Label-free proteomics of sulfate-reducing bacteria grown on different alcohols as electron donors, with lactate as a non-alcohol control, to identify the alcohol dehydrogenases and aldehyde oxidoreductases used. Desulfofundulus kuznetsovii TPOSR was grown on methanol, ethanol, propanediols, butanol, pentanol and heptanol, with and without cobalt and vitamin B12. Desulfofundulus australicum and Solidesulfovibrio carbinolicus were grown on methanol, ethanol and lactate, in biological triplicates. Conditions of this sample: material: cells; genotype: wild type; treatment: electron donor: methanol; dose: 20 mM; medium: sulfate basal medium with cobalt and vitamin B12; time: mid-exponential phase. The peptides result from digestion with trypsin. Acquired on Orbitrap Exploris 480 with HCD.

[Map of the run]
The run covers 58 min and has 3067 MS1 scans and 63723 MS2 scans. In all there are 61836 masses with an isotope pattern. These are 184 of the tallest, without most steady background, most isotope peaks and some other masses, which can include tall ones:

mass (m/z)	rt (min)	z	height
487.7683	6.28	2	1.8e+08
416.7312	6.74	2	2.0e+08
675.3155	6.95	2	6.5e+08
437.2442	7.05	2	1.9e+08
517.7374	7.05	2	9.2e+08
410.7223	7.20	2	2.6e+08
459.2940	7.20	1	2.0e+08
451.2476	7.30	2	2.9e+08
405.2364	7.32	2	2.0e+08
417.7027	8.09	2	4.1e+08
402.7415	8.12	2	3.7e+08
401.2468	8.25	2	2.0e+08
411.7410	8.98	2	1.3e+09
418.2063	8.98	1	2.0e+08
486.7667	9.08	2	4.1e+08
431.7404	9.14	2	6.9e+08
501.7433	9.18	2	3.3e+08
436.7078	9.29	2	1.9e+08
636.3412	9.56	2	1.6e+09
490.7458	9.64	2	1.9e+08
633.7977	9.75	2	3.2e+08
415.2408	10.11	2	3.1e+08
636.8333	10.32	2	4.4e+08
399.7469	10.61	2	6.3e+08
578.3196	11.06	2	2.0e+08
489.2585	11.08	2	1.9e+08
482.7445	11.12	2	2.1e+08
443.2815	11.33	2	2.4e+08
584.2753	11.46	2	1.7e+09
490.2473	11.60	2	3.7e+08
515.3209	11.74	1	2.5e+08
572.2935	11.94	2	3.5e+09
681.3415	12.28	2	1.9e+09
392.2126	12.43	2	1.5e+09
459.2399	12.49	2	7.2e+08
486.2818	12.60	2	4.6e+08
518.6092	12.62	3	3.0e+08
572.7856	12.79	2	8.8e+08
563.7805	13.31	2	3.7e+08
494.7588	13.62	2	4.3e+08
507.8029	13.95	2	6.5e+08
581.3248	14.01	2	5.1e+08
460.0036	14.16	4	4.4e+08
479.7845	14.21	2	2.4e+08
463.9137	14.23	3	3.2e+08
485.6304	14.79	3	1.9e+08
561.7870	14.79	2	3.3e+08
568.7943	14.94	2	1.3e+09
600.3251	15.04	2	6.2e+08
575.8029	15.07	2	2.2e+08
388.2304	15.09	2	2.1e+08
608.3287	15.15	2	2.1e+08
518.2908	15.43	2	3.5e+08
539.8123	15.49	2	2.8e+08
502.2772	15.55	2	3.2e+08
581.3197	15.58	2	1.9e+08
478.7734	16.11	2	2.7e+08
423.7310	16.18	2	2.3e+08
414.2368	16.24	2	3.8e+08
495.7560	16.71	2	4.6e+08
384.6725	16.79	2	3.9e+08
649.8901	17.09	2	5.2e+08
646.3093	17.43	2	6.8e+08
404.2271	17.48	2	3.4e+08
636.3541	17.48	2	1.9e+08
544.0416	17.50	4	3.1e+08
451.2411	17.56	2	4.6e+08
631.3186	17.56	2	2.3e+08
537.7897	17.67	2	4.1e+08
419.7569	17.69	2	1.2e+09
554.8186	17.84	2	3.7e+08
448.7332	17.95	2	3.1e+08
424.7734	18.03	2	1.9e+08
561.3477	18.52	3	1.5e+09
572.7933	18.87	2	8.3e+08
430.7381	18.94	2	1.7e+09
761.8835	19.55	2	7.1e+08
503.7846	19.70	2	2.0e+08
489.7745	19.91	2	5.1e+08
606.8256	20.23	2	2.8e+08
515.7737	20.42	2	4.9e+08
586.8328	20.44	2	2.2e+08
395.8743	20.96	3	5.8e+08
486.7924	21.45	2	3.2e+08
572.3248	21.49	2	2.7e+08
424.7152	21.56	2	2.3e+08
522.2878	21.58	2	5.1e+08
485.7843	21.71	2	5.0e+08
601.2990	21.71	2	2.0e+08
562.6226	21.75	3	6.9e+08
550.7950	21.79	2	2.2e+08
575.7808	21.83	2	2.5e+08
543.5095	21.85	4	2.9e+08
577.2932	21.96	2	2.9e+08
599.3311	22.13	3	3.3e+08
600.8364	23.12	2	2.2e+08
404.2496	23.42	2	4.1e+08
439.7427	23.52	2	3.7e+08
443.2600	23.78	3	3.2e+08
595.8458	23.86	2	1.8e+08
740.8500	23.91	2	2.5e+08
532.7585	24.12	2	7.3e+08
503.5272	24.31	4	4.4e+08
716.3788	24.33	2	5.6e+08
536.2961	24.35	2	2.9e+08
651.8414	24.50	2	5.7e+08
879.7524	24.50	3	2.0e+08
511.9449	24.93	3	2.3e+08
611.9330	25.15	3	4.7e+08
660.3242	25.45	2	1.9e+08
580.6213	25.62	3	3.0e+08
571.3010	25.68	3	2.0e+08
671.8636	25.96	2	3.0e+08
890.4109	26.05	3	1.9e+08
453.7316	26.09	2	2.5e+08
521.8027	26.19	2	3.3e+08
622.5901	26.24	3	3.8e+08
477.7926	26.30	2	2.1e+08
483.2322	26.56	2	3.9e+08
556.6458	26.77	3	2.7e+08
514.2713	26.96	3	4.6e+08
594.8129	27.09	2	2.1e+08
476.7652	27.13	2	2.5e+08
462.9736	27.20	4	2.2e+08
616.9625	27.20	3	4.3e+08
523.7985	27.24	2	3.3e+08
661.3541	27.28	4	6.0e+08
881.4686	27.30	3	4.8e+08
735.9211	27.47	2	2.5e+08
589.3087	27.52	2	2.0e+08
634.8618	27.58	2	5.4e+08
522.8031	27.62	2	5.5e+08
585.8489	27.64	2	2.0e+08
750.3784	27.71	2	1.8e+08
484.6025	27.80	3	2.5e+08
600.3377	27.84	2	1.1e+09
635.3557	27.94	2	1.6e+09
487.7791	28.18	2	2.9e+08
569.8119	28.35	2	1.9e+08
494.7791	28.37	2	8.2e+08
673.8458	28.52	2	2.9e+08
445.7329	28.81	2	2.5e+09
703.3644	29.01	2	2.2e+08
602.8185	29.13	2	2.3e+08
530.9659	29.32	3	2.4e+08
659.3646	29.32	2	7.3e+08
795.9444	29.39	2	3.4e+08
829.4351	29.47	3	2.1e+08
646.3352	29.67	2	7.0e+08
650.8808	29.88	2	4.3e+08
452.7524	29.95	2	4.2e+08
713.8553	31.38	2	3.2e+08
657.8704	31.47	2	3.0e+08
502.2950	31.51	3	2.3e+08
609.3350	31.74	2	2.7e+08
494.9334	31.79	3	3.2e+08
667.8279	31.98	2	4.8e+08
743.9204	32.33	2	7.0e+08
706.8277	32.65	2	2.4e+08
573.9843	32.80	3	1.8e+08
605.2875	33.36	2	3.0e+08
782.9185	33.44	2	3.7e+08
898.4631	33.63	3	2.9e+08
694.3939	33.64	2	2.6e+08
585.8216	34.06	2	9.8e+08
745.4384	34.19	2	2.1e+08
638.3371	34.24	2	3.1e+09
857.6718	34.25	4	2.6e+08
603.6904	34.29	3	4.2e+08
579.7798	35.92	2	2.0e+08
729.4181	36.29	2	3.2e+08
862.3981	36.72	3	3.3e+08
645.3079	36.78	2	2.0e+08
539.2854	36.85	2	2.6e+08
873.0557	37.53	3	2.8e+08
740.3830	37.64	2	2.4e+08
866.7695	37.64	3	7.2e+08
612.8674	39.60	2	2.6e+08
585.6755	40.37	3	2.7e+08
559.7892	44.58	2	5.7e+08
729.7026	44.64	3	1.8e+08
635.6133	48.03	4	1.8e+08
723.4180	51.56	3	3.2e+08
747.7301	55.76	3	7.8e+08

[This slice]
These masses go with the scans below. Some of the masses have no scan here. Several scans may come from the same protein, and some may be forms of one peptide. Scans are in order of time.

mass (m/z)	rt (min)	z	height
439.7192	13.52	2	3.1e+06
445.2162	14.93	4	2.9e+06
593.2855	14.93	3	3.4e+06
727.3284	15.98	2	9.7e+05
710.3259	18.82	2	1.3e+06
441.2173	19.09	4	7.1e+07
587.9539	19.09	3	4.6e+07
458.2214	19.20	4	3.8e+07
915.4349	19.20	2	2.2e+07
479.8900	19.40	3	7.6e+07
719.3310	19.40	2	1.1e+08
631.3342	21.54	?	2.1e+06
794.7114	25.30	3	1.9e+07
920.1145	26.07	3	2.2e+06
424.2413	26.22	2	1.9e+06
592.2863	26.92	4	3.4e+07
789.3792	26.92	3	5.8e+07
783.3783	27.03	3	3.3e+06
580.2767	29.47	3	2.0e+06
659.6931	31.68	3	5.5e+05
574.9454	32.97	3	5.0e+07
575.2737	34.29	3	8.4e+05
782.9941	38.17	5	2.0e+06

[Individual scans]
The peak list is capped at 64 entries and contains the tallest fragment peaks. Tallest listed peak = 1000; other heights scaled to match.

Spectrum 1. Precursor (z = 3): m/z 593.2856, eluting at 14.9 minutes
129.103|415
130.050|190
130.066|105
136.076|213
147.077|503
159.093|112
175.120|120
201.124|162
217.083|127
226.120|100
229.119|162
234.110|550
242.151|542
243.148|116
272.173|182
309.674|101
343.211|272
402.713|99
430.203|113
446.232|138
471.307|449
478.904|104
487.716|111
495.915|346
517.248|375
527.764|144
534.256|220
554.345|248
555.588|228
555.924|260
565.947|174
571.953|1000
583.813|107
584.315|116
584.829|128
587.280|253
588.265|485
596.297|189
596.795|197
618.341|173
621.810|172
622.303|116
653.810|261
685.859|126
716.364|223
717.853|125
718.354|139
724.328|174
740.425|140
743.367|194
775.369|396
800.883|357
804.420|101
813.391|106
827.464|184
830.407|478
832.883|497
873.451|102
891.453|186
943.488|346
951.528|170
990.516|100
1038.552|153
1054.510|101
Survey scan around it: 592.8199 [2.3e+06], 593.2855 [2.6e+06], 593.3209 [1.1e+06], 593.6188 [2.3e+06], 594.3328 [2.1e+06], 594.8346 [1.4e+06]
Marked peaks: y1 175.12 | y2 272.17 | y3 343.21 | y4 471.31 | y5 618.34 | y5^2 309.67 | y6 804.42 | y6^2 402.71 | y7 891.45 | y7^2 446.23 | y8 1054.51 | y8^2 527.76 | y9^2 596.30 | y10^2 653.81 | y11^2 717.85 | y11^3 478.90 | y12^2 775.37 | y12^3 517.25 | y13^2 832.88 | y13^3 555.59 | b2 229.12 | b6 724.33 | b8^2 487.72 | y5-CH4SO 554.35 | y6-CH4SO 740.43 | y7-H2O 873.45 | y8-CH4SO 990.52 | y10-CH4SO^2 621.81 | y12-CH4SO^2 743.37 | y13-CH4SO^2 800.88 | a2 201.12 | precursor-CH4SO^3 571.95 | precursor-H2O^3 587.28 | imm(Y) 136.08 | imm(W) 159.09 | y13^3 13C 555.92 | y9^2 13C 596.80 | y11^2 13C 718.35
Proposed sequence: LDDKDHYSWM(+15.99)KAPR (very high)
Source protein: Periplasmic [NiFe] hydrogenase large subunit (C3Y92_13770, A0A4V0YR16, Solidesulfovibrio carbinolicus)

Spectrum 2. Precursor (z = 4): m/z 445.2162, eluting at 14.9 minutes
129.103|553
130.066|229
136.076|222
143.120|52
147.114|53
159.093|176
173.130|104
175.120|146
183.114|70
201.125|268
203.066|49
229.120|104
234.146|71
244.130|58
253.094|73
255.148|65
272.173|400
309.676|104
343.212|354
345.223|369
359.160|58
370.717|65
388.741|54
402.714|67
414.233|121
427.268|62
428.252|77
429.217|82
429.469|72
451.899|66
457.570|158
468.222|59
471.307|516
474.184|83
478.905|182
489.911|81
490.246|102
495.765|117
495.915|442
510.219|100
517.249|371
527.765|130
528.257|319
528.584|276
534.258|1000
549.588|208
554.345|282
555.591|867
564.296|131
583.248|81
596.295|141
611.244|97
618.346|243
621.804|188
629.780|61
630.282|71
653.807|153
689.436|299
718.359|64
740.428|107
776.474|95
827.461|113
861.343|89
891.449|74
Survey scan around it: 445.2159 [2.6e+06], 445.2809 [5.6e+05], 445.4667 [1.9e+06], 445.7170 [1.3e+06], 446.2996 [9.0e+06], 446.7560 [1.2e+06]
Same neutral mass as scan 1, at another charge and at about the same time. The peaks in common include scan 1's y6^2, y7, y8^2, y9^2, y10^2, y11^3, y12^3 and y13^3.
Marked peaks: y1 175.12 | y2 272.17 | y3 343.21 | y4 471.31 | y5 618.35 | y5^2 309.68 | y6^2 402.71 | y7 891.45 | y8^2 527.77 | y9^2 596.30 | y10^2 653.81 | y11^3 478.91 | y12^3 517.25 | y13^3 555.59 | b2 229.12 | y2-NH3 255.15 | y5-CH4SO 554.35 | y6-CH4SO 740.43 | y6-CH4SO^2 370.72 | y7-CH4SO 827.46 | y8-CH4SO^2 495.77 | y9-CH4SO^2 564.30 | y10-CH4SO^2 621.80 | a2 201.13 | precursor-CH4SO^4 429.22 | int DDK 359.16 | int DDKD 474.18 | imm(Y) 136.08 | imm(W) 159.09 | precursor-CH4SO^4 13C 429.47
Proposed sequence: LDDKDHYSWM(+15.99)KAPR (very high)
Source protein: Periplasmic [NiFe] hydrogenase large subunit (C3Y92_13770, A0A4V0YR16, Solidesulfovibrio carbinolicus)

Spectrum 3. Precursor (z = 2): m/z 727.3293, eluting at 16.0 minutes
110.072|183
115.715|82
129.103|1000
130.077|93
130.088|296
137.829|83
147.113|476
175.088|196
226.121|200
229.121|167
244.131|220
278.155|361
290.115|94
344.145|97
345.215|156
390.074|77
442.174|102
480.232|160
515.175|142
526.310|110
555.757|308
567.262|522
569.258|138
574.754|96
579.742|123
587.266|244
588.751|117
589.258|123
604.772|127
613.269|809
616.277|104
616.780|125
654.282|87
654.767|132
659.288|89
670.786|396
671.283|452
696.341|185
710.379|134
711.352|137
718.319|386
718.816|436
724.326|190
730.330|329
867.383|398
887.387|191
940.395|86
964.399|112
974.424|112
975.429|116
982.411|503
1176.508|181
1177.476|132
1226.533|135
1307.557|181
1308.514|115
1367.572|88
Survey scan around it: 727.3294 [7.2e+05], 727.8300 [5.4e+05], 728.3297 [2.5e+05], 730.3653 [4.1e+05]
Against scan 1, the neutral mass is about 324.19 Da lighter. The peaks in common include scan 1's b2 and b6. Moved by the same mass, divided by the ion's charge: scan 1's y4 to 147.11 (y1 here), y6 to 480.23 (y3 here), y7 to 567.26 (y4 here), y8 to 730.33 (y5 here), y11^2 to 555.76 (y8^2 here).
Marked peaks: y1 147.11 | y2 278.16 | y3 480.23 | y4 567.26 | y5 730.33 | y6 867.38 | y7 982.41 | y8^2 555.76 | y9^2 613.27 | y10^2 670.79 | b2 229.12 | b3 344.15 | b5 587.27 | b6 724.33 | b7 887.39 | b8 974.42 | b9 1176.51 | b9^2 588.75 | b10 1307.56 | b10^2 654.28 | y1-H2O 129.10 | y1-NH3 130.09 | y7-H2O 964.40 | b5-H2O 569.26 | b9-H2O^2 579.74 | precursor-H2O^2 718.32 | precursor-NH3^2 718.82 | int DK 244.13 | int SW(+15.99) 290.12 | imm(H) 110.07 | b9^2 13C 589.26 | y10^2 13C 671.28 | b8 13C 975.43
Proposed sequence: LDDKDHYSW(+15.99)MK (moderate); or LDDKDHYSWM(+15.99)K (very low)
The fragments leave the site open.
Source protein: Periplasmic [NiFe] hydrogenase large subunit (C3Y92_13770, A0A4V0YR16, Solidesulfovibrio carbinolicus)

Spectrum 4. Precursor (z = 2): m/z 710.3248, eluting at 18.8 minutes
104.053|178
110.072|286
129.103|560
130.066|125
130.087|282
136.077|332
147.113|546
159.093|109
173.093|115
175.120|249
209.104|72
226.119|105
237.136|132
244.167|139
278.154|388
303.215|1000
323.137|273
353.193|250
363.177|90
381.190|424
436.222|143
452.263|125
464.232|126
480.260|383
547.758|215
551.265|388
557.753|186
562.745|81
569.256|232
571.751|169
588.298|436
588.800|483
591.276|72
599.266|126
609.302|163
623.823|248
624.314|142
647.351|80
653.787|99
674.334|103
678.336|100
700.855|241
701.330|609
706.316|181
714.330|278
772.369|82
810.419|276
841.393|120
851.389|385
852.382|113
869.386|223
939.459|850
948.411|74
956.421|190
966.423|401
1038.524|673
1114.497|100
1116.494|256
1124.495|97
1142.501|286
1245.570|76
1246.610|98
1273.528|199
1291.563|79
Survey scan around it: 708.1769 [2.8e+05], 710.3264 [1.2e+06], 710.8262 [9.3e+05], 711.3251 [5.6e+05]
Marked peaks: y1 147.11 | y2 278.15 | y3 464.23 | y4 551.27 | y5 714.33 | y6 851.39 | y7 966.42 | y8^2 547.76 | y10^2 653.79 | b5 569.26 | b6 706.32 | b7 869.39 | b8 956.42 | b9 1142.50 | b9^2 571.75 | b10 1273.53 | y1-H2O 129.10 | y1-NH3 130.09 | y7-H2O 948.41 | b4-H2O 436.22 | b9-H2O 1124.50 | b9-H2O^2 562.75 | a9 1114.50 | precursor-H2O^2 701.33 | int KDH 381.19 | imm(M) 104.05 | imm(H) 110.07 | imm(Y) 136.08 | imm(W) 159.09
Proposed sequence: LD(-18.01)DKDHYSWMK (low); or LDD(-18.01)KDHYSWMK (low)
The fragments leave the site open.
Source protein: Periplasmic [NiFe] hydrogenase large subunit (C3Y92_13770, A0A4V0YR16, Solidesulfovibrio carbinolicus)

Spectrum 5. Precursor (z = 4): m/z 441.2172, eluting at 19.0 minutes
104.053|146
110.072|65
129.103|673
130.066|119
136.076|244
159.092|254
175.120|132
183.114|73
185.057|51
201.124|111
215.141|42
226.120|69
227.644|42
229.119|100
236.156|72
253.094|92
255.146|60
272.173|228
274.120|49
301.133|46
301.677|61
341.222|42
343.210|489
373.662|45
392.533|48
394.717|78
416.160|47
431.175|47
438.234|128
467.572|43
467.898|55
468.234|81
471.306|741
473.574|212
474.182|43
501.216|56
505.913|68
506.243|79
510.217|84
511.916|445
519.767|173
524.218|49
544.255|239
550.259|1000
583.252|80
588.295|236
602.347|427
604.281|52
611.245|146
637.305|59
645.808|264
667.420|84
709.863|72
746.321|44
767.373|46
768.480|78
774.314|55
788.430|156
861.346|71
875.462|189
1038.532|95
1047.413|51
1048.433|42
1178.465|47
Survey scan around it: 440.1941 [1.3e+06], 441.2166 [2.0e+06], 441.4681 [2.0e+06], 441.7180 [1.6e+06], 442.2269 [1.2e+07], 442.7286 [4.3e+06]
Compared with scan 1, the neutral mass is about 16.00 Da lighter. Recurring here: that scan's b2, y1, y2, y3 and y4. Moved by the same mass, divided by the ion's charge: scan 1's y5 to 602.35, y5^2 to 301.68, y6 to 788.43, y6^2 to 394.72, y7 to 875.46.
Marked peaks: y1 175.12 | y2 272.17 | y3 343.21 | y4 471.31 | y4^2 236.16 | y5 602.35 | y5^2 301.68 | y6 788.43 | y6^2 394.72 | y7 875.46 | y7^2 438.23 | y8 1038.53 | y8^2 519.77 | y9^2 588.30 | y9^3 392.53 | y10^2 645.81 | y11^2 709.86 | y11^3 473.57 | y12^2 767.37 | y12^3 511.92 | y13^3 550.26 | b2 229.12 | y2-NH3 255.15 | y4-NH3^2 227.64 | a2 201.12 | int DH 253.09 | int SW 274.12 | int HY 301.13 | int DHY 416.16 | int DDKD 474.18 | int KDHY 544.26 | imm(M) 104.05 | imm(H) 110.07 | imm(Y) 136.08 | imm(W) 159.09
Proposed sequence: LDDKDHYSWMKAPR (very high)
Source protein: Periplasmic [NiFe] hydrogenase large subunit (C3Y92_13770, A0A4V0YR16, Solidesulfovibrio carbinolicus)

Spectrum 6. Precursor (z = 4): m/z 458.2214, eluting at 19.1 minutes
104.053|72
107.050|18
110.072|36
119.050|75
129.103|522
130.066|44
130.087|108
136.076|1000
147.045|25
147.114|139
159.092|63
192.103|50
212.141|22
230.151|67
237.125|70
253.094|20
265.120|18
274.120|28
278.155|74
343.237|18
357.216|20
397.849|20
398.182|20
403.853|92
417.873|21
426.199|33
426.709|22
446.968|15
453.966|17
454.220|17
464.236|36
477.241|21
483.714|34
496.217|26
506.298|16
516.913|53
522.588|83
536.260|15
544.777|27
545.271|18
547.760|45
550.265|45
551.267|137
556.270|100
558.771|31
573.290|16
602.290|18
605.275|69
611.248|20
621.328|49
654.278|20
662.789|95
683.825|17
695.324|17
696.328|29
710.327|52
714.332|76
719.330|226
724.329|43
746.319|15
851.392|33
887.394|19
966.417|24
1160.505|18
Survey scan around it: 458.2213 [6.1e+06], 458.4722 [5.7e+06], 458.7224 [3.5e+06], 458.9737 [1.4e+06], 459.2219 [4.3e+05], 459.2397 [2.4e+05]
Marked peaks: y1 147.11 | y2 278.16 | y3 464.24 | y4 551.27 | y5 714.33 | y6 851.39 | y6^2 426.20 | y7 966.42 | y7^2 483.71 | y8^2 547.76 | y9^2 605.28 | y9^3 403.85 | y10^2 662.79 | y11^2 719.33 | y12^3 522.59 | y13^3 556.27 | b2 265.12 | b4 506.30 | b5 621.33 | b9^2 558.77 | b11^2 683.83 | y1-H2O 129.10 | y1-NH3 130.09 | y5-H2O 696.33 | y10-NH3^2 654.28 | y11-H2O^2 710.33 | b9-NH3^2 550.27 | a2 237.13 | precursor-NH3^4 453.97 | int TK-H2O 212.14 | int TK 230.15 | int DH 253.09 | int SW 274.12 | int TKL 343.24 | int KLD 357.22 | int DKDH 496.22 | imm(M) 104.05 | imm(H) 110.07 | imm(Y) 136.08 | imm(W) 159.09 | precursor-NH3^4 13C 454.22
Proposed sequence: YTKLDDKDHYSWMK (very high)
Source protein: Periplasmic [NiFe] hydrogenase large subunit (C3Y92_13770, A0A4V0YR16, Solidesulfovibrio carbinolicus)

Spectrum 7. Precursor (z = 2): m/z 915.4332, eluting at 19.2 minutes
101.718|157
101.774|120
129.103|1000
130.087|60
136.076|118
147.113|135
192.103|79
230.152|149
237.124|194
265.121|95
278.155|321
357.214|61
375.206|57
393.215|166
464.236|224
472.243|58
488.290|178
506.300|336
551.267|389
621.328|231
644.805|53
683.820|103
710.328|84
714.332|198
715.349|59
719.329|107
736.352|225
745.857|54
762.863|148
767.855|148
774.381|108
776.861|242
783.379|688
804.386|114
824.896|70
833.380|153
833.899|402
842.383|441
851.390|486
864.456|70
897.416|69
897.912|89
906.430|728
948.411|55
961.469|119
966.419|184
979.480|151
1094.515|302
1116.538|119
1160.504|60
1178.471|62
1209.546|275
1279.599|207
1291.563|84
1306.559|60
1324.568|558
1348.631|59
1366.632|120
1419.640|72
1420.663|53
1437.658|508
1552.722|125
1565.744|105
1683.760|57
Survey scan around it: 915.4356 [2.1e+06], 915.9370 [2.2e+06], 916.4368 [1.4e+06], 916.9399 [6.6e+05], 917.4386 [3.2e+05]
The same neutral mass as scan 6, at another charge and at about the same time. Recurring here: scan 6's y1, y2, y3, y4, y5, y6, y7 and y11^2.
Marked peaks: y1 147.11 | y2 278.16 | y3 464.24 | y4 551.27 | y5 714.33 | y6 851.39 | y7 966.42 | y8 1094.52 | y9 1209.55 | y10 1324.57 | y11 1437.66 | y11^2 719.33 | y12 1565.74 | y12^2 783.38 | y13^2 833.90 | b2 265.12 | b3 393.22 | b4 506.30 | b5 621.33 | b6 736.35 | b7 864.46 | b8 979.48 | b9 1116.54 | b10 1279.60 | b11 1366.63 | b11^2 683.82 | b12 1552.72 | b12^2 776.86 | b13 1683.76 | b13^2 842.38 | y1-H2O 129.10 | y1-NH3 130.09 | y6-H2O 833.38 | y7-H2O 948.41 | y10-H2O 1306.56 | y11-H2O 1419.64 | y11-H2O^2 710.33 | y12-H2O^2 774.38 | y13-H2O^2 824.90 | b3-H2O 375.21 | b4-H2O 488.29 | b8-H2O 961.47 | b11-H2O 1348.63 | b12-H2O^2 767.86 | a2 237.12 | precursor-H2O^2 906.43 | int TK 230.15 | int KLD 357.21 | int KLDD 472.24 | imm(Y) 136.08
Proposed sequence: YTKLDDKDHYSWMK (very high)
Source protein: Periplasmic [NiFe] hydrogenase large subunit (C3Y92_13770, A0A4V0YR16, Solidesulfovibrio carbinolicus)

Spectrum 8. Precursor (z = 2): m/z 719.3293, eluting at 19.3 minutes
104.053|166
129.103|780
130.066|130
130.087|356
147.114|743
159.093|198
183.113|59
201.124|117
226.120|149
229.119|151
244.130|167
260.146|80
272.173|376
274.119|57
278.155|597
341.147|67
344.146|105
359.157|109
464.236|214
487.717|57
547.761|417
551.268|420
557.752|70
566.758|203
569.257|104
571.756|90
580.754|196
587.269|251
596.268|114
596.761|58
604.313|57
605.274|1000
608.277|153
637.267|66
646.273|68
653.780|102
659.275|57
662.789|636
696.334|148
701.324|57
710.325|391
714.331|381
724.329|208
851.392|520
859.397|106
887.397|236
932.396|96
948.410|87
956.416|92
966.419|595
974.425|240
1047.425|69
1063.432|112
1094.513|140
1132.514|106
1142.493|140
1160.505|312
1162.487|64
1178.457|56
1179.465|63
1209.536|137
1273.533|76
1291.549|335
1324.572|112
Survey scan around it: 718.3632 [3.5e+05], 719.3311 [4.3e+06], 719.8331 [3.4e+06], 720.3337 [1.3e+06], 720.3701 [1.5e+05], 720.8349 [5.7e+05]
Relative to scan 5, this peptide measures about 324.20 Da lighter. Recurring here: scan 5's b2. Moved by the same mass: that scan's y4 to 147.11 (y1 here), y5 to 278.16 (y2 here), y6 to 464.24 (y3 here), y7 to 551.27 (y4 here), y8 to 714.33 (y5 here).
Marked peaks: y1 147.11 | y2 278.16 | y3 464.24 | y4 551.27 | y5 714.33 | y6 851.39 | y7 966.42 | y8 1094.51 | y8^2 547.76 | y9 1209.54 | y9^2 605.27 | y10 1324.57 | y10^2 662.79 | b2 229.12 | b3 344.15 | b5 587.27 | b6 724.33 | b7 887.40 | b8 974.43 | b8^2 487.72 | b9 1160.51 | b9^2 580.75 | b10 1291.55 | b10^2 646.27 | y1-H2O 129.10 | y1-NH3 130.09 | y2-H2O 260.15 | y7-H2O 948.41 | y9-H2O^2 596.27 | y9-NH3^2 596.76 | y10-H2O^2 653.78 | b5-H2O 569.26 | b8-H2O 956.42 | b9-H2O 1142.49 | b9-H2O^2 571.76 | b10-H2O 1273.53 | b10-H2O^2 637.27 | a2 201.12 | a6 696.33 | a7 859.40 | a9 1132.51 | precursor-H2O^2 710.33 | int DK 244.13 | int SW 274.12 | int DDK 359.16 | imm(M) 104.05 | imm(W) 159.09
Proposed sequence: LDDKDHYSWMK (very high)
Source protein: Periplasmic [NiFe] hydrogenase large subunit (C3Y92_13770, A0A4V0YR16, Solidesulfovibrio carbinolicus)

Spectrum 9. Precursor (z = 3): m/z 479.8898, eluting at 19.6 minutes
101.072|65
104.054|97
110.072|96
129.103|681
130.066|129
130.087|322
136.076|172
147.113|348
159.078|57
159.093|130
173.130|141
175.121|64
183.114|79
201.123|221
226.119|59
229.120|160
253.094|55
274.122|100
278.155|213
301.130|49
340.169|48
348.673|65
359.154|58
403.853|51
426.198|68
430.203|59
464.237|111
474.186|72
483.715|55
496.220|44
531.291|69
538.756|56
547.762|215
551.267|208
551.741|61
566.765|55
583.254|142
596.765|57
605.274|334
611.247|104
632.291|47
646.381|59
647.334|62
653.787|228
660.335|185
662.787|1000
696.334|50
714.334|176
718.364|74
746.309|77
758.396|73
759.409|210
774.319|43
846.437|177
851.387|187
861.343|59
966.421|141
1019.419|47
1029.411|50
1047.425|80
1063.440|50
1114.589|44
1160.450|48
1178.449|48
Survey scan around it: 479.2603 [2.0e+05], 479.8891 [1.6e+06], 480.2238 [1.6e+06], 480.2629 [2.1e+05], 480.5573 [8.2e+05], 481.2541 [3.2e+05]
Same neutral mass as scan 8, in a different charge state and at about the same time. The peaks in common include scan 8's y3, y4, y5, y6, y7, y8^2, y9^2 and y10^2.
Marked peaks: y1 147.11 | y2 278.16 | y3 464.24 | y4 551.27 | y5 714.33 | y6 851.39 | y6^2 426.20 | y7 966.42 | y7^2 483.72 | y8^2 547.76 | y9^2 605.27 | y9^3 403.85 | y10^2 662.79 | b2 229.12 | y1-H2O 129.10 | y1-NH3 130.09 | y8-H2O^2 538.76 | y9-NH3^2 596.77 | y10-H2O^2 653.79 | a2 201.12 | int DH 253.09 | int SW 274.12 | int HY 301.13 | int DDKD 474.19 | int DKDH 496.22 | imm(M) 104.05 | imm(H) 110.07 | imm(Y) 136.08 | imm(W) 159.09
Proposed sequence: LDDKDHYSWMK (very high)
Source protein: Periplasmic [NiFe] hydrogenase large subunit (C3Y92_13770, A0A4V0YR16, Solidesulfovibrio carbinolicus)

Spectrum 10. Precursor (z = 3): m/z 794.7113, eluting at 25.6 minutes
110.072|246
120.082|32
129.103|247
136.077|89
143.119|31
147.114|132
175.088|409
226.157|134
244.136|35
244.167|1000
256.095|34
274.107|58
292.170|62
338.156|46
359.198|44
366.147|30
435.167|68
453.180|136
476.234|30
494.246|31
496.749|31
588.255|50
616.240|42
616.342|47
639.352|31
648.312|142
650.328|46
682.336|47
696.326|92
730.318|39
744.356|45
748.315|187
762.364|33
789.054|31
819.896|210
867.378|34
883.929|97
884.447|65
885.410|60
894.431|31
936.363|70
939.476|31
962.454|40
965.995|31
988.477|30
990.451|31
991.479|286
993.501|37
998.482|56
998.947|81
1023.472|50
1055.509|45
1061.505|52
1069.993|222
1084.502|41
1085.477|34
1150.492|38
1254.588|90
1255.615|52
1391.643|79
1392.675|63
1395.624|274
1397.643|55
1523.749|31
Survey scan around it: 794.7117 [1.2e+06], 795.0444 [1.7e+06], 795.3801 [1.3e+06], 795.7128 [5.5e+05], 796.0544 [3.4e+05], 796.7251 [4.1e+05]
Marked peaks: y1 147.11 | y2 244.17 | y3 359.20 | y6 616.34 | y8 894.43 | y9 991.48 | y16^2 819.90 | b3 453.18 | b4 616.24 | b11 1254.59 | b12 1391.64 | b12^2 696.33 | b19^2 1069.99 | y1-H2O 129.10 | y2-H2O 226.16 | y15-H2O^2 762.36 | b3-H2O 435.17 | int YK 292.17 | int W(+15.99)Y 366.15 | int W(+15.99)YK 494.25 | imm(H) 110.07 | imm(Y) 136.08
Proposed sequence: YSW(+15.99)YKPGADGLHPYDGVTDPK (moderate)
Source protein: Periplasmic [NiFe] hydrogenase large subunit (C3Y92_13770, A0A4V0YR16, Solidesulfovibrio carbinolicus), if the peptide is right

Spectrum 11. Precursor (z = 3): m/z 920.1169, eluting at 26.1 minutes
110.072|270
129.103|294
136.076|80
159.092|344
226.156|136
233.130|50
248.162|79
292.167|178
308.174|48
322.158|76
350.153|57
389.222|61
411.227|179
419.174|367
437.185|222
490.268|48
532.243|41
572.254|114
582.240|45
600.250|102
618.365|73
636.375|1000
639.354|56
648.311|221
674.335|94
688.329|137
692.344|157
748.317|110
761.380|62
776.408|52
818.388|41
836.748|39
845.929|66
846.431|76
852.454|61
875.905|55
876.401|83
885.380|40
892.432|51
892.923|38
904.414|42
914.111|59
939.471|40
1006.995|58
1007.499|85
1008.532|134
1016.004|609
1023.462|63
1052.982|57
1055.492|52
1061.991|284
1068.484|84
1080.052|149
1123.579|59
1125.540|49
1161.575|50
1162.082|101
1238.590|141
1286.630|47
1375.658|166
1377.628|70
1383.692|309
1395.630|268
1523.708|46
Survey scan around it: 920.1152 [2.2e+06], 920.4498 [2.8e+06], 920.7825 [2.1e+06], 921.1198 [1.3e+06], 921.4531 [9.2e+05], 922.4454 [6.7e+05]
Marked peaks: y2 248.16 | y3 411.23 | y5 636.38 | y7 852.45 | y9 1008.53 | y10 1123.58 | y11 1286.63 | y12 1383.69 | y12^2 692.34 | y15^2 845.93 | y19^2 1016.00 | y20^2 1080.05 | y21^2 1161.58 | y22^3 836.75 | b3 437.19 | b4 600.25 | b9 1068.48 | b11 1238.59 | b12 1375.66 | b12^2 688.33 | b14^2 818.39 | b15^2 875.91 | b16^2 904.41 | b19^2 1061.99 | y1-H2O 129.10 | y5-H2O 618.37 | y19-H2O^2 1007.00 | y19-NH3^2 1007.50 | b3-H2O 419.17 | b4-H2O 582.24 | b19-H2O^2 1052.98 | a4 572.25 | precursor-H2O^3 914.11 | int KP 226.16 | int YK 292.17 | int GLH 308.17 | int WY-CO 322.16 | int WY 350.15 | int YKP 389.22 | int PKYT 490.27 | int PYDGV 532.24 | imm(H) 110.07 | imm(Y) 136.08 | imm(W) 159.09 | y15^2 13C 846.43 | b15^2 13C 876.40 | y21^2 13C 1162.08
Proposed sequence: YSWYKPGADGLHPYDGVTDPKYTK (very high)
Source protein: Periplasmic [NiFe] hydrogenase large subunit (C3Y92_13770, A0A4V0YR16, Solidesulfovibrio carbinolicus)

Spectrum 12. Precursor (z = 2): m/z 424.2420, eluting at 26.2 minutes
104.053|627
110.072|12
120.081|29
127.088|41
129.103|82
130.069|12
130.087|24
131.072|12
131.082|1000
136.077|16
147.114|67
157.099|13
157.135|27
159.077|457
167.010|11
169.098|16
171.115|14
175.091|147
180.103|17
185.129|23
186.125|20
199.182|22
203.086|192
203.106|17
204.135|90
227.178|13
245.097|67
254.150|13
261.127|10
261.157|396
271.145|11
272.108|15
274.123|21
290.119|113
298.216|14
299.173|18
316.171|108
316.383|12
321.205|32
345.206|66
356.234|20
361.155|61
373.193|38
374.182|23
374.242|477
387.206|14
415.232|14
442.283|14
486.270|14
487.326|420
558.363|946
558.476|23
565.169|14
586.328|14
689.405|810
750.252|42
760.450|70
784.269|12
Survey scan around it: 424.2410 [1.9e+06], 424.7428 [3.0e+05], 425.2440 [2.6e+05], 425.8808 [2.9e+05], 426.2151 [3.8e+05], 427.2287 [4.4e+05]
Marked peaks: y1 147.11 | y2 204.14 | y3 261.16 | y4 374.24 | y5 487.33 | y6 558.36 | y7 689.41 | y7^2 345.21 | b2 159.08 | b3 290.12 | b4 361.16 | y1-H2O 129.10 | y1-NH3 130.09 | y2-H2O 186.13 | b3-H2O 272.11 | a2 131.08 | precursor-H2O^2 415.23 | int AI-CO 157.14 | int LG 171.12 | int AM-CO 175.09 | int AI 185.13 | int IL-CO 199.18 | int AM 203.09 | int IL 227.18 | int AMA 274.12 | int AIL 298.22 | int MAI 316.17 | int AMAI 387.21 | imm(M) 104.05
Proposed sequence: SAMAILGGK (very high)
Source protein: Periplasmic [NiFe] hydrogenase large subunit (C3Y92_13770, A0A4V0YR16, Solidesulfovibrio carbinolicus)

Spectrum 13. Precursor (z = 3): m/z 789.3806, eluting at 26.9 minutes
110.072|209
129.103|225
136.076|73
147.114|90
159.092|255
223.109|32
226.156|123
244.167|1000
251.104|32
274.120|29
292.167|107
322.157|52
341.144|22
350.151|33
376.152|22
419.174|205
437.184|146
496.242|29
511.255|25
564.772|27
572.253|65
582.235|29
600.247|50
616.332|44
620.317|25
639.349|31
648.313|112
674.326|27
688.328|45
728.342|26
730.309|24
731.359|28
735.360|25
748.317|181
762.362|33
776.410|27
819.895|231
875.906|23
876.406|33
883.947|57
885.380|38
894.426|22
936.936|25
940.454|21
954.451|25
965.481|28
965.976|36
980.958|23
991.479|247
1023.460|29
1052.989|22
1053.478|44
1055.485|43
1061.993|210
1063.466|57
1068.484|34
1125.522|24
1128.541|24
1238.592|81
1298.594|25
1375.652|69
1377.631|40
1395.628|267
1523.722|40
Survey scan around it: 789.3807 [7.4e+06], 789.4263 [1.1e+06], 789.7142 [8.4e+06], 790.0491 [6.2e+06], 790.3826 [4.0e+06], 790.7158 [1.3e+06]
Against scan 11, the neutral mass is about 392.21 Da lighter. The peaks in common include scan 11's b3, b4, b9, b11, b12, b12^2, b15^2 and b19^2. Shifted by that mass: scan 11's y5 to 244.17 (y2 here), y9 to 616.33 (y6 here), y10 to 731.36 (y7 here), y11 to 894.43 (y8 here), y12 to 991.48 (y9 here).
Marked peaks: y1 147.11 | y2 244.17 | y6 616.33 | y7 731.36 | y8 894.43 | y9 991.48 | y9^2 496.24 | y10 1128.54 | y10^2 564.77 | y16^2 819.90 | y17^2 883.95 | y18^2 965.48 | b2 251.10 | b3 437.18 | b4 600.25 | b5 728.34 | b9 1068.48 | b11 1238.59 | b12 1375.65 | b12^2 688.33 | b15^2 875.91 | b19^2 1061.99 | y1-H2O 129.10 | y2-H2O 226.16 | y8-H2O 876.41 | y15-H2O 1523.72 | y15-H2O^2 762.36 | b3-H2O 419.17 | b4-H2O 582.24 | b19-H2O^2 1052.99 | b19-NH3^2 1053.48 | a2 223.11 | a4 572.25 | int SW 274.12 | int YK 292.17 | int WY-CO 322.16 | int WY 350.15 | int PYD 376.15 | int PGADGL 511.26 | imm(H) 110.07 | imm(Y) 136.08 | imm(W) 159.09 | y18^2 13C 965.98
Proposed sequence: YSWYKPGADGLHPYDGVTDPK (very high)
Source protein: Periplasmic [NiFe] hydrogenase large subunit (C3Y92_13770, A0A4V0YR16, Solidesulfovibrio carbinolicus)

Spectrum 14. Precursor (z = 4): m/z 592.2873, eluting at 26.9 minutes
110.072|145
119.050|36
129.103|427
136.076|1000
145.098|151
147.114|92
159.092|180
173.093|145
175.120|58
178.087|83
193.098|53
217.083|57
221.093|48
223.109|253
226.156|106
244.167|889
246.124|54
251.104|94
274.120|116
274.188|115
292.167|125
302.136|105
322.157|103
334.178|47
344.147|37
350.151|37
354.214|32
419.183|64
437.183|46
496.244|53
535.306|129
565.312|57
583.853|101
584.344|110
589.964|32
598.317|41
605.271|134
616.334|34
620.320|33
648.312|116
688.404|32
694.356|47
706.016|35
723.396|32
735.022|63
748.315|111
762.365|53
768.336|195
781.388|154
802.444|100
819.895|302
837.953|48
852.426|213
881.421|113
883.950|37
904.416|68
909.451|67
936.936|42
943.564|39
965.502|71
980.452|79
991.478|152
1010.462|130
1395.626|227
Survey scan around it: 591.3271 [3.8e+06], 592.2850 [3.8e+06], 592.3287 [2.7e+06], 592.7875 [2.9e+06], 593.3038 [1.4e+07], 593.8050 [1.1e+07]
Same neutral mass as scan 13, in a different charge state and at about the same time. Shared peaks include that scan's b3, y1, y2, y6, y9, y9^2, y16^2 and y17^2.
Marked peaks: y1 147.11 | y2 244.17 | y6 616.33 | y9 991.48 | y9^2 496.24 | y16^2 819.90 | y17^2 883.95 | y19^3 706.02 | y20^3 735.02 | b2 251.10 | b3 437.18 | b16^2 904.42 | y1-H2O 129.10 | y2-H2O 226.16 | y6-H2O 598.32 | y15-H2O^2 762.37 | a2 223.11 | int TD 217.08 | int SW-CO 246.12 | int SW 274.12 | int YK 292.17 | int WY-CO 322.16 | int WY 350.15 | int KPGA 354.21 | imm(H) 110.07 | imm(Y) 136.08 | imm(W) 159.09
Proposed sequence: YSWYKPGADGLHPYDGVTDPK (very high)
Source protein: Periplasmic [NiFe] hydrogenase large subunit (C3Y92_13770, A0A4V0YR16, Solidesulfovibrio carbinolicus)

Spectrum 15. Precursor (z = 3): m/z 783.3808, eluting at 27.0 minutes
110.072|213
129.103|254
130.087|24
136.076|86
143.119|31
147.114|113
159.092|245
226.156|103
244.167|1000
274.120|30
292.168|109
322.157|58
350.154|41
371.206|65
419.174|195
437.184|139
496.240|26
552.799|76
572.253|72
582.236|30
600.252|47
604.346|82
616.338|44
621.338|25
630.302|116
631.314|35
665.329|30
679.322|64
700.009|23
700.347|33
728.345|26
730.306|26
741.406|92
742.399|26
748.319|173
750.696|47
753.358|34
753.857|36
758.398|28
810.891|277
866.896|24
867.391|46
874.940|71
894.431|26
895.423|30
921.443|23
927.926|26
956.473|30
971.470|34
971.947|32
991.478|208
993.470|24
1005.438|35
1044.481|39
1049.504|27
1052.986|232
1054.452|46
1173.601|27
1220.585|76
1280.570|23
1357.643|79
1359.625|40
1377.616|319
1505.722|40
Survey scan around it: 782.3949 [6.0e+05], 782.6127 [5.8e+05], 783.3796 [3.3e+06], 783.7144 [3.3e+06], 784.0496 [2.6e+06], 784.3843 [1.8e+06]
Relative to scan 13, the neutral mass is about 18.00 Da lighter. Recurring here: scan 13's b4, b5, y1, y2, y6, y8, y9 and y9^2. Shifted by that mass, divided by the ion's charge: scan 13's b11 to 1220.59, b12 to 1357.64, b12^2 to 679.32, b15^2 to 866.90, b19^2 to 1052.99.
Marked peaks: y1 147.11 | y2 244.17 | y6 616.34 | y8 894.43 | y9 991.48 | y9^2 496.24 | y16^2 810.89 | y17^2 874.94 | y18^2 956.47 | y19^2 1049.50 | y19^3 700.01 | b3 437.18 | b4 600.25 | b5 728.35 | b11 1220.59 | b12 1357.64 | b12^2 679.32 | b15^2 866.90 | b19^2 1052.99 | y1-H2O 129.10 | y1-NH3 130.09 | y2-H2O 226.16 | y15-H2O 1505.72 | y15-H2O^2 753.36 | y15-NH3^2 753.86 | b3-H2O 419.17 | b4-H2O 582.24 | b19-NH3^2 1044.48 | a4 572.25 | a5 700.35 | int SW 274.12 | int YK 292.17 | int WY-CO 322.16 | int WY 350.15 | imm(H) 110.07 | imm(Y) 136.08 | imm(W) 159.09 | b15^2 13C 867.39
Proposed sequence: YSWYKPGAD(-18.01)GLHPYDGVTDPK (moderate)
Source protein: Periplasmic [NiFe] hydrogenase large subunit (C3Y92_13770, A0A4V0YR16, Solidesulfovibrio carbinolicus), if the peptide is right

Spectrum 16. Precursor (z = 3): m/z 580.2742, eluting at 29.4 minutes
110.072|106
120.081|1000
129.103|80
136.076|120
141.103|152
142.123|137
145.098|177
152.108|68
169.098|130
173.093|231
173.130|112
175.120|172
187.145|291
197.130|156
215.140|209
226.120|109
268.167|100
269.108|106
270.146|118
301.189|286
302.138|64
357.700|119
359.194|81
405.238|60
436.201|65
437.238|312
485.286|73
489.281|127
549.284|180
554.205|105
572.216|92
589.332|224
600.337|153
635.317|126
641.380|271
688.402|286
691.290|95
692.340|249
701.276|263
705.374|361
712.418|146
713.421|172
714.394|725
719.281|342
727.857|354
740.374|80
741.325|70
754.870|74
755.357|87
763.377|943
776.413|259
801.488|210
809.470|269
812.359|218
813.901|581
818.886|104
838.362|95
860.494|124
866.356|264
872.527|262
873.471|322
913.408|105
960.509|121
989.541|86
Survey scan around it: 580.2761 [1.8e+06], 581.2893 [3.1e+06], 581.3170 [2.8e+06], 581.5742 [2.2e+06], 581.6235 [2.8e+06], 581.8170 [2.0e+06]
Marked peaks: y1 175.12 | y3 436.20 | y4 549.28 | y6 705.37 | y7 776.41 | y8 873.47 | y8^2 437.24 | b2 269.11 | b5 572.22 | b6 719.28 | b7 866.36 | y4-CH4SO 485.29 | y6-CH4SO 641.38 | y7-CH4SO 712.42 | y8-CH4SO 809.47 | y8-CH4SO^2 405.24 | b5-H2O 554.21 | b6-H2O 701.28 | a6 691.29 | a7 838.36 | int PAG 226.12 | imm(H) 110.07 | imm(F) 120.08
Proposed sequence: HMESSFFPAGVIM(+15.99)NR (very high)
Source protein: Periplasmic [NiFe] hydrogenase large subunit (C3Y92_13770, A0A4V0YR16, Solidesulfovibrio carbinolicus)

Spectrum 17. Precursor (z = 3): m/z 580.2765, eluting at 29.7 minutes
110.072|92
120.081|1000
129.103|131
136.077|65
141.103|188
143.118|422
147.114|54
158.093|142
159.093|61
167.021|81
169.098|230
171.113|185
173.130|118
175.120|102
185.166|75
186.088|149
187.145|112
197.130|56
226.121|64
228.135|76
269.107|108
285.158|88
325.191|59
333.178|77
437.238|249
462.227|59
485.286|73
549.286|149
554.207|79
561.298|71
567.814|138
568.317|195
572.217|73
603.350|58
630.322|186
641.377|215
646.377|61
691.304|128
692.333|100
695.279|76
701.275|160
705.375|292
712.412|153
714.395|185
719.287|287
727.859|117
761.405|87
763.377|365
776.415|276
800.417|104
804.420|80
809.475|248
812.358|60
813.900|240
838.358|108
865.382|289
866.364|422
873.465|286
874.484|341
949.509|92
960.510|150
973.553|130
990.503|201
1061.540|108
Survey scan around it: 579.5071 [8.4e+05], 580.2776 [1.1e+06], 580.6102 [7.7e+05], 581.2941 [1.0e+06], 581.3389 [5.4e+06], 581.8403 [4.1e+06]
Same precursor as scan 16 and at about the same time. Recurring here: that scan's b6, b7, y1, y4, y6, y7, y8 and y8^2.
Marked peaks: y1 175.12 | y4 549.29 | y6 705.38 | y7 776.42 | y8 873.47 | y8^2 437.24 | b2 269.11 | b5 572.22 | b6 719.29 | b7 866.36 | y1-NH3 158.09 | y4-CH4SO 485.29 | y6-CH4SO 641.38 | y7-CH4SO 712.41 | b5-H2O 554.21 | b6-H2O 701.28 | a7 838.36 | int PAG 226.12 | int AGV 228.14 | int PAGV 325.19 | imm(H) 110.07 | imm(F) 120.08
Proposed sequence: HMESSFFPAGVIM(+15.99)NR (very high)
Source protein: Periplasmic [NiFe] hydrogenase large subunit (C3Y92_13770, A0A4V0YR16, Solidesulfovibrio carbinolicus)

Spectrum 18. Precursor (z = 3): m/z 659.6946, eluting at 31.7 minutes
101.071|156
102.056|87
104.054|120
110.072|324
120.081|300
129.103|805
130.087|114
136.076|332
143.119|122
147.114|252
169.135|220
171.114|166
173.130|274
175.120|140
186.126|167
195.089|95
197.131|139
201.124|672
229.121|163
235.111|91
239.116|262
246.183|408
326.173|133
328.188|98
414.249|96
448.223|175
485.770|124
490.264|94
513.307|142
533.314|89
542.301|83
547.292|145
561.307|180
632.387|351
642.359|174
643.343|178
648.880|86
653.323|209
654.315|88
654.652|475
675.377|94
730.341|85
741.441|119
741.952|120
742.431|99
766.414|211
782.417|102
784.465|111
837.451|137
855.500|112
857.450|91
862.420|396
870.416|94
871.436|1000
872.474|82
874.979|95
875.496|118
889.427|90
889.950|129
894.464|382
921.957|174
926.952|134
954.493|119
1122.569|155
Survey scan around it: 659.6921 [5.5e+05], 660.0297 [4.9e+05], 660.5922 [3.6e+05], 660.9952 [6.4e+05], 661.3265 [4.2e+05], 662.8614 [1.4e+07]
Marked peaks: y1 147.11 | y2 246.18 | y4 490.26 | y5 653.32 | y6 766.41 | y7 837.45 | y8 894.46 | y10 1122.57 | y12^2 675.38 | y14^2 782.42 | y16^2 874.98 | b2 229.12 | b5 513.31 | b8 855.50 | b9^2 485.77 | b10^2 542.30 | y1-H2O 129.10 | y1-NH3 130.09 | b10-H2O^2 533.31 | b16-H2O^2 857.45 | a2 201.12 | int VDL 328.19 | imm(E) 102.06 | imm(Y) 136.08
Proposed sequence: DLGKVDKVDLGAIYEDVK (very high)
Source protein: Periplasmic [NiFe] hydrogenase large subunit (C3Y92_13770, A0A4V0YR16, Solidesulfovibrio carbinolicus)

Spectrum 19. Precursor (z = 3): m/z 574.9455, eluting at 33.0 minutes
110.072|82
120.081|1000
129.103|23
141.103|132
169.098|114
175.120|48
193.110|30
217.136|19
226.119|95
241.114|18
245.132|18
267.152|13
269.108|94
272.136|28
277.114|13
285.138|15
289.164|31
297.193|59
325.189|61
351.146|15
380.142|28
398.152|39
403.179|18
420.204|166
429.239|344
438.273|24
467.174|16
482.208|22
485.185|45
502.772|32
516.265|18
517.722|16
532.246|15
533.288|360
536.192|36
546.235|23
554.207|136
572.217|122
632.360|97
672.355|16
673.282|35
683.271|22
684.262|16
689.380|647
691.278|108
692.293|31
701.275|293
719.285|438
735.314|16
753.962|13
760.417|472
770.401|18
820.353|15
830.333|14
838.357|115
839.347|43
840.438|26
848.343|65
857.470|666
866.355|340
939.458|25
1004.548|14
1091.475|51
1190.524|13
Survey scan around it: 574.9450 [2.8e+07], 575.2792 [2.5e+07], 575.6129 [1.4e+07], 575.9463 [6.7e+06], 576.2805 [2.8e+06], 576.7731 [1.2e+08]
Relative to scan 16, this peptide measures about 15.99 Da lighter. Recurring here: that scan's b2, b5, b6, b7 and y1. Shifted by that mass: scan 16's y3 to 420.20, y4 to 533.29, y6 to 689.38, y7 to 760.42, y8 to 857.47.
Marked peaks: y1 175.12 | y2 289.16 | y3 420.20 | y4 533.29 | y4^2 267.15 | y5 632.36 | y6 689.38 | y7 760.42 | y8 857.47 | y8^2 429.24 | y9 1004.55 | y9^2 502.77 | b2 269.11 | b3 398.15 | b4 485.19 | b5 572.22 | b6 719.29 | b7 866.36 | b8^2 482.21 | b9^2 517.72 | b10 1091.48 | b10^2 546.24 | b11 1190.52 | y2-NH3 272.14 | y3-NH3 403.18 | y4-NH3 516.27 | y6-NH3 672.36 | y8-NH3 840.44 | b3-H2O 380.14 | b4-H2O 467.17 | b5-H2O 554.21 | b6-H2O 701.28 | b7-H2O 848.34 | a2 241.11 | a7 838.36 | int PA-CO 141.10 | int PA 169.10 | int FP-CO 217.14 | int PAG 226.12 | int FP 245.13 | int PAGV 325.19 | int PAGVI 438.27 | imm(H) 110.07 | imm(F) 120.08
Proposed sequence: HMESSFFPAGVIMNR (very high)
Source protein: Periplasmic [NiFe] hydrogenase large subunit (C3Y92_13770, A0A4V0YR16, Solidesulfovibrio carbinolicus)

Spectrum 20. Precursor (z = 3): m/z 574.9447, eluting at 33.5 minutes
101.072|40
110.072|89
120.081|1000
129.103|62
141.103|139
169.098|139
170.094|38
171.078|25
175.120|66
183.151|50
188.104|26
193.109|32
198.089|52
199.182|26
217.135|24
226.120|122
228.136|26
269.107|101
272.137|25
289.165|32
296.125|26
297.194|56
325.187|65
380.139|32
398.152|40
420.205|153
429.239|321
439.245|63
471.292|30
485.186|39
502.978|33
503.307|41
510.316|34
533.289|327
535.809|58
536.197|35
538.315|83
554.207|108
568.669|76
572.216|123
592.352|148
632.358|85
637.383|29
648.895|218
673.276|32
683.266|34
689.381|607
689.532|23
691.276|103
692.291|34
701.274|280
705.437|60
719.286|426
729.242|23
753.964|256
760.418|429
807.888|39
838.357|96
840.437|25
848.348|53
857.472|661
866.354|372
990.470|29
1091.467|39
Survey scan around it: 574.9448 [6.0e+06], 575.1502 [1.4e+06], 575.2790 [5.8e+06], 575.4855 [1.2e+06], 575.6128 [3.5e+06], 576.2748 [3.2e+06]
Same precursor as scan 19. Shared peaks include that scan's y2, y3, y4, y5, y6, y7, y8 and y8^2.
Marked peaks: y1 175.12 | y2 289.17 | y3 420.21 | y4 533.29 | y5 632.36 | y6 689.38 | y7 760.42 | y8 857.47 | y8^2 429.24 | b2 269.11 | b3 398.15 | b4 485.19 | b5 572.22 | b6 719.29 | b7 866.35 | b10 1091.47 | y2-NH3 272.14 | y8-NH3 840.44 | b3-H2O 380.14 | b5-H2O 554.21 | b6-H2O 701.27 | b7-H2O 848.35 | a7 838.36 | int PA-CO 141.10 | int PA 169.10 | int PAG 226.12 | int AGV 228.14 | int PAGV 325.19 | imm(H) 110.07 | imm(F) 120.08
Proposed sequence: HMESSFFPAGVIMNR (very high)
Source protein: Periplasmic [NiFe] hydrogenase large subunit (C3Y92_13770, A0A4V0YR16, Solidesulfovibrio carbinolicus)

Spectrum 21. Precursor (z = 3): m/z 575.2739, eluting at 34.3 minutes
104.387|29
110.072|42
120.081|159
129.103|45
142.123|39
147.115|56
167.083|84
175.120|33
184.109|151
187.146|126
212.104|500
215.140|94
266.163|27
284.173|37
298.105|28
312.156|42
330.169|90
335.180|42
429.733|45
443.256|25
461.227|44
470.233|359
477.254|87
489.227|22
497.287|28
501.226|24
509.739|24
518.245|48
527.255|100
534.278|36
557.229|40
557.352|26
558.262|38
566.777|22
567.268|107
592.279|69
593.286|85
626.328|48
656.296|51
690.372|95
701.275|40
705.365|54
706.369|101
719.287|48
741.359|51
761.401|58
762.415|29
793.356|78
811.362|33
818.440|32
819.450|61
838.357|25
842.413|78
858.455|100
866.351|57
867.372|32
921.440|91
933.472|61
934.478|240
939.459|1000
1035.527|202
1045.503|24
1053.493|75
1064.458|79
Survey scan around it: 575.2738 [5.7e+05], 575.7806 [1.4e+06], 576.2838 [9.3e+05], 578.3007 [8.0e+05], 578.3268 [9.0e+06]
Compared with scan 19, this peptide measures about 0.99 Da heavier. Recurring here: scan 19's b6, b7 and y1. Moved by the same mass, divided by the ion's charge: scan 19's y4 to 534.28, y6 to 690.37, y7 to 761.40, y8 to 858.46, y8^2 to 429.73.
Marked peaks: y1 175.12 | y4 534.28 | y6 690.37 | y7 761.40 | y8 858.46 | y8^2 429.73 | b6 719.29 | b7 866.35 | b6-H2O 701.28 | a7 838.36 | imm(H) 110.07 | imm(F) 120.08
Proposed sequence: HMESSFFPAGVIMN(+0.98)R (low)
Source protein: Periplasmic [NiFe] hydrogenase large subunit (C3Y92_13770, A0A4V0YR16, Solidesulfovibrio carbinolicus), if the peptide is right

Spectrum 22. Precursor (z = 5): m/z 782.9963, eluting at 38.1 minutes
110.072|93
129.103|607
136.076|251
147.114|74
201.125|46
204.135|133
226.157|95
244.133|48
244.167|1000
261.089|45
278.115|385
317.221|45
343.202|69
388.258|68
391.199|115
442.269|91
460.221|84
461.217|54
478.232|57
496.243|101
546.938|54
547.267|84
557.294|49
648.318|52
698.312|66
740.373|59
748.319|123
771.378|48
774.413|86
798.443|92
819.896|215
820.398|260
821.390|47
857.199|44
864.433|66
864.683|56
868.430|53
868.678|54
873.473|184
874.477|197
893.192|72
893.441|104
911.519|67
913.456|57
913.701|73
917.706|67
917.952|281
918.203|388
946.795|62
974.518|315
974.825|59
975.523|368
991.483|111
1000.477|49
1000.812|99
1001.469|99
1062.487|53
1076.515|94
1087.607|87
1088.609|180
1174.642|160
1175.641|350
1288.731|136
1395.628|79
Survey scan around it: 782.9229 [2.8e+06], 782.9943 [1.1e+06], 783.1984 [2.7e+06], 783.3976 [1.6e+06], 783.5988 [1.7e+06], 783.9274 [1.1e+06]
Compared with scan 14, this peptide measures about 1544.83 Da heavier. Shared peaks include that scan's y1, y2, y9, y9^2 and y16^2.
Marked peaks: y1 147.11 | y2 244.17 | y9 991.48 | y9^2 496.24 | y15^2 771.38 | y16^2 819.90 | y16^3 546.94 | y26^3 1000.81 | b3 343.20 | b4 442.27 | b5 557.29 | b8 798.44 | b9 911.52 | y1-H2O 129.10 | y2-H2O 226.16 | imm(H) 110.07 | imm(Y) 136.08 | y16^3 13C 547.27 | y16^2 13C 820.40
Proposed sequence: VDKVDLGAIYEDVKYSWYKPGADGLHPYDGVTDPK (high)
Source protein: Periplasmic [NiFe] hydrogenase large subunit (C3Y92_13770, A0A4V0YR16, Solidesulfovibrio carbinolicus)
Probable co-eluting peptide: YNLSLTGDDVVALGK (2+, m/z 782.92): y2 204.14 | b2 278.12 | y3 317.22 | y4 388.26 | b3 391.20 | b4 478.23 | y9 873.47 | y10 974.52 | y11 1087.61 | y12 1174.64

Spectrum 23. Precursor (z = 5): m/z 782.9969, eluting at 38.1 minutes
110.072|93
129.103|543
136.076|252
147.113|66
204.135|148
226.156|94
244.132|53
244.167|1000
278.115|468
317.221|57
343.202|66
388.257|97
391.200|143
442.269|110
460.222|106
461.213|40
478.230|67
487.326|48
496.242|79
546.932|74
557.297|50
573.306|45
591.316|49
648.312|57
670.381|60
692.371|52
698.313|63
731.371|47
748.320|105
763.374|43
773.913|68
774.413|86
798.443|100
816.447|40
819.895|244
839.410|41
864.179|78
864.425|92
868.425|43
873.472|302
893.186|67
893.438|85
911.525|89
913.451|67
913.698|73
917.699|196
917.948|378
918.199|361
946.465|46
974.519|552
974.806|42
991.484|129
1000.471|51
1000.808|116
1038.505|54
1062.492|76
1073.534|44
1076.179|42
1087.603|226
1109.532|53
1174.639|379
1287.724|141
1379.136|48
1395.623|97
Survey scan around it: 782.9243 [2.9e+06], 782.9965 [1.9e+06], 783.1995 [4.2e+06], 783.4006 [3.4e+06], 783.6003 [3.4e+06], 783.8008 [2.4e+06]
The same precursor as scan 22 and at about the same time. Recurring here: scan 22's b9, y1, y2, y9, y9^2, y16^2, y16^3 and y26^3.
Marked peaks: y1 147.11 | y2 244.17 | y7 731.37 | y9 991.48 | y9^2 496.24 | y16^2 819.90 | y16^3 546.93 | y25^3 946.47 | y26^3 1000.81 | y27^3 1038.51 | b3 343.20 | b4 442.27 | b5 557.30 | b6 670.38 | b8 798.44 | b9 911.53 | y1-H2O 129.10 | y2-H2O 226.16 | imm(H) 110.07 | imm(Y) 136.08
Proposed sequence: VDKVDLGAIYEDVKYSWYKPGADGLHPYDGVTDPK (high)
Source protein: Periplasmic [NiFe] hydrogenase large subunit (C3Y92_13770, A0A4V0YR16, Solidesulfovibrio carbinolicus)
Probable co-eluting peptide: YNLSLTGDDVVALGK (2+, m/z 782.92): y2 204.14 | b2 278.12 | y3 317.22 | y4 388.26 | b3 391.20 | b4 478.23 | y5 487.33 | b5 591.32 | y8 816.45 | y9 873.47 | y10 974.52 | y11 1087.60 | y12 1174.64 | y13 1287.72

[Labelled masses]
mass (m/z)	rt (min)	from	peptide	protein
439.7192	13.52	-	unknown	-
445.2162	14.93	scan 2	LDDKDHYSWM(+15.99)KAPR	Periplasmic [NiFe] hydrogenase large subunit (A0A4V0YR16)
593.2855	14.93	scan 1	LDDKDHYSWM(+15.99)KAPR	Periplasmic [NiFe] hydrogenase large subunit (A0A4V0YR16)
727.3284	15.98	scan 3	LDDKDHYSW(+15.99)MK (site uncertain)	Periplasmic [NiFe] hydrogenase large subunit (A0A4V0YR16)
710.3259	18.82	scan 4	LD(-18.01)DKDHYSWMK (site uncertain)	Periplasmic [NiFe] hydrogenase large subunit (A0A4V0YR16)
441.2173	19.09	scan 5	LDDKDHYSWMKAPR	Periplasmic [NiFe] hydrogenase large subunit (A0A4V0YR16)
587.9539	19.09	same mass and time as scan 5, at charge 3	LDDKDHYSWMKAPR	Periplasmic [NiFe] hydrogenase large subunit (A0A4V0YR16)
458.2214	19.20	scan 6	YTKLDDKDHYSWMK	Periplasmic [NiFe] hydrogenase large subunit (A0A4V0YR16)
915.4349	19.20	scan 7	YTKLDDKDHYSWMK	Periplasmic [NiFe] hydrogenase large subunit (A0A4V0YR16)
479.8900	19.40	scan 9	LDDKDHYSWMK	Periplasmic [NiFe] hydrogenase large subunit (A0A4V0YR16)
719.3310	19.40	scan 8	LDDKDHYSWMK	Periplasmic [NiFe] hydrogenase large subunit (A0A4V0YR16)
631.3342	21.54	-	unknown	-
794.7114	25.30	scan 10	YSW(+15.99)YKPGADGLHPYDGVTDPK (uncertain)	Periplasmic [NiFe] hydrogenase large subunit (A0A4V0YR16), if the peptide is right
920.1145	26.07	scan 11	YSWYKPGADGLHPYDGVTDPKYTK	Periplasmic [NiFe] hydrogenase large subunit (A0A4V0YR16)
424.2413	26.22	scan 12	SAMAILGGK	Periplasmic [NiFe] hydrogenase large subunit (A0A4V0YR16)
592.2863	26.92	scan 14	YSWYKPGADGLHPYDGVTDPK	Periplasmic [NiFe] hydrogenase large subunit (A0A4V0YR16)
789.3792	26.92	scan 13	YSWYKPGADGLHPYDGVTDPK	Periplasmic [NiFe] hydrogenase large subunit (A0A4V0YR16)
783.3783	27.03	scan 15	YSWYKPGAD(-18.01)GLHPYDGVTDPK (uncertain)	Periplasmic [NiFe] hydrogenase large subunit (A0A4V0YR16), if the peptide is right
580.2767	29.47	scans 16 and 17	HMESSFFPAGVIM(+15.99)NR	Periplasmic [NiFe] hydrogenase large subunit (A0A4V0YR16)
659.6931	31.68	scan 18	DLGKVDKVDLGAIYEDVK	Periplasmic [NiFe] hydrogenase large subunit (A0A4V0YR16)
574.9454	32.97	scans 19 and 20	HMESSFFPAGVIMNR	Periplasmic [NiFe] hydrogenase large subunit (A0A4V0YR16)
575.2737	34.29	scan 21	HMESSFFPAGVIMN(+0.98)R (uncertain)	Periplasmic [NiFe] hydrogenase large subunit (A0A4V0YR16), if the peptide is right
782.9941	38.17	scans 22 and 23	VDKVDLGAIYEDVKYSWYKPGADGLHPYDGVTDPK	Periplasmic [NiFe] hydrogenase large subunit (A0A4V0YR16)

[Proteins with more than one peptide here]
- Scans 1, 2, 3, 4, 5, 6, 7, 8, 9, 11, 12, 13, 14, 16, 17, 18, 19, 20, 22 and 23: 9 peptides of Periplasmic [NiFe] hydrogenase large subunit (C3Y92_13770, A0A4V0YR16, Solidesulfovibrio carbinolicus). These scans cover residues 217-225 and 305-375 of its 564 residues. Scans 10, 15 and 21 may belong here too.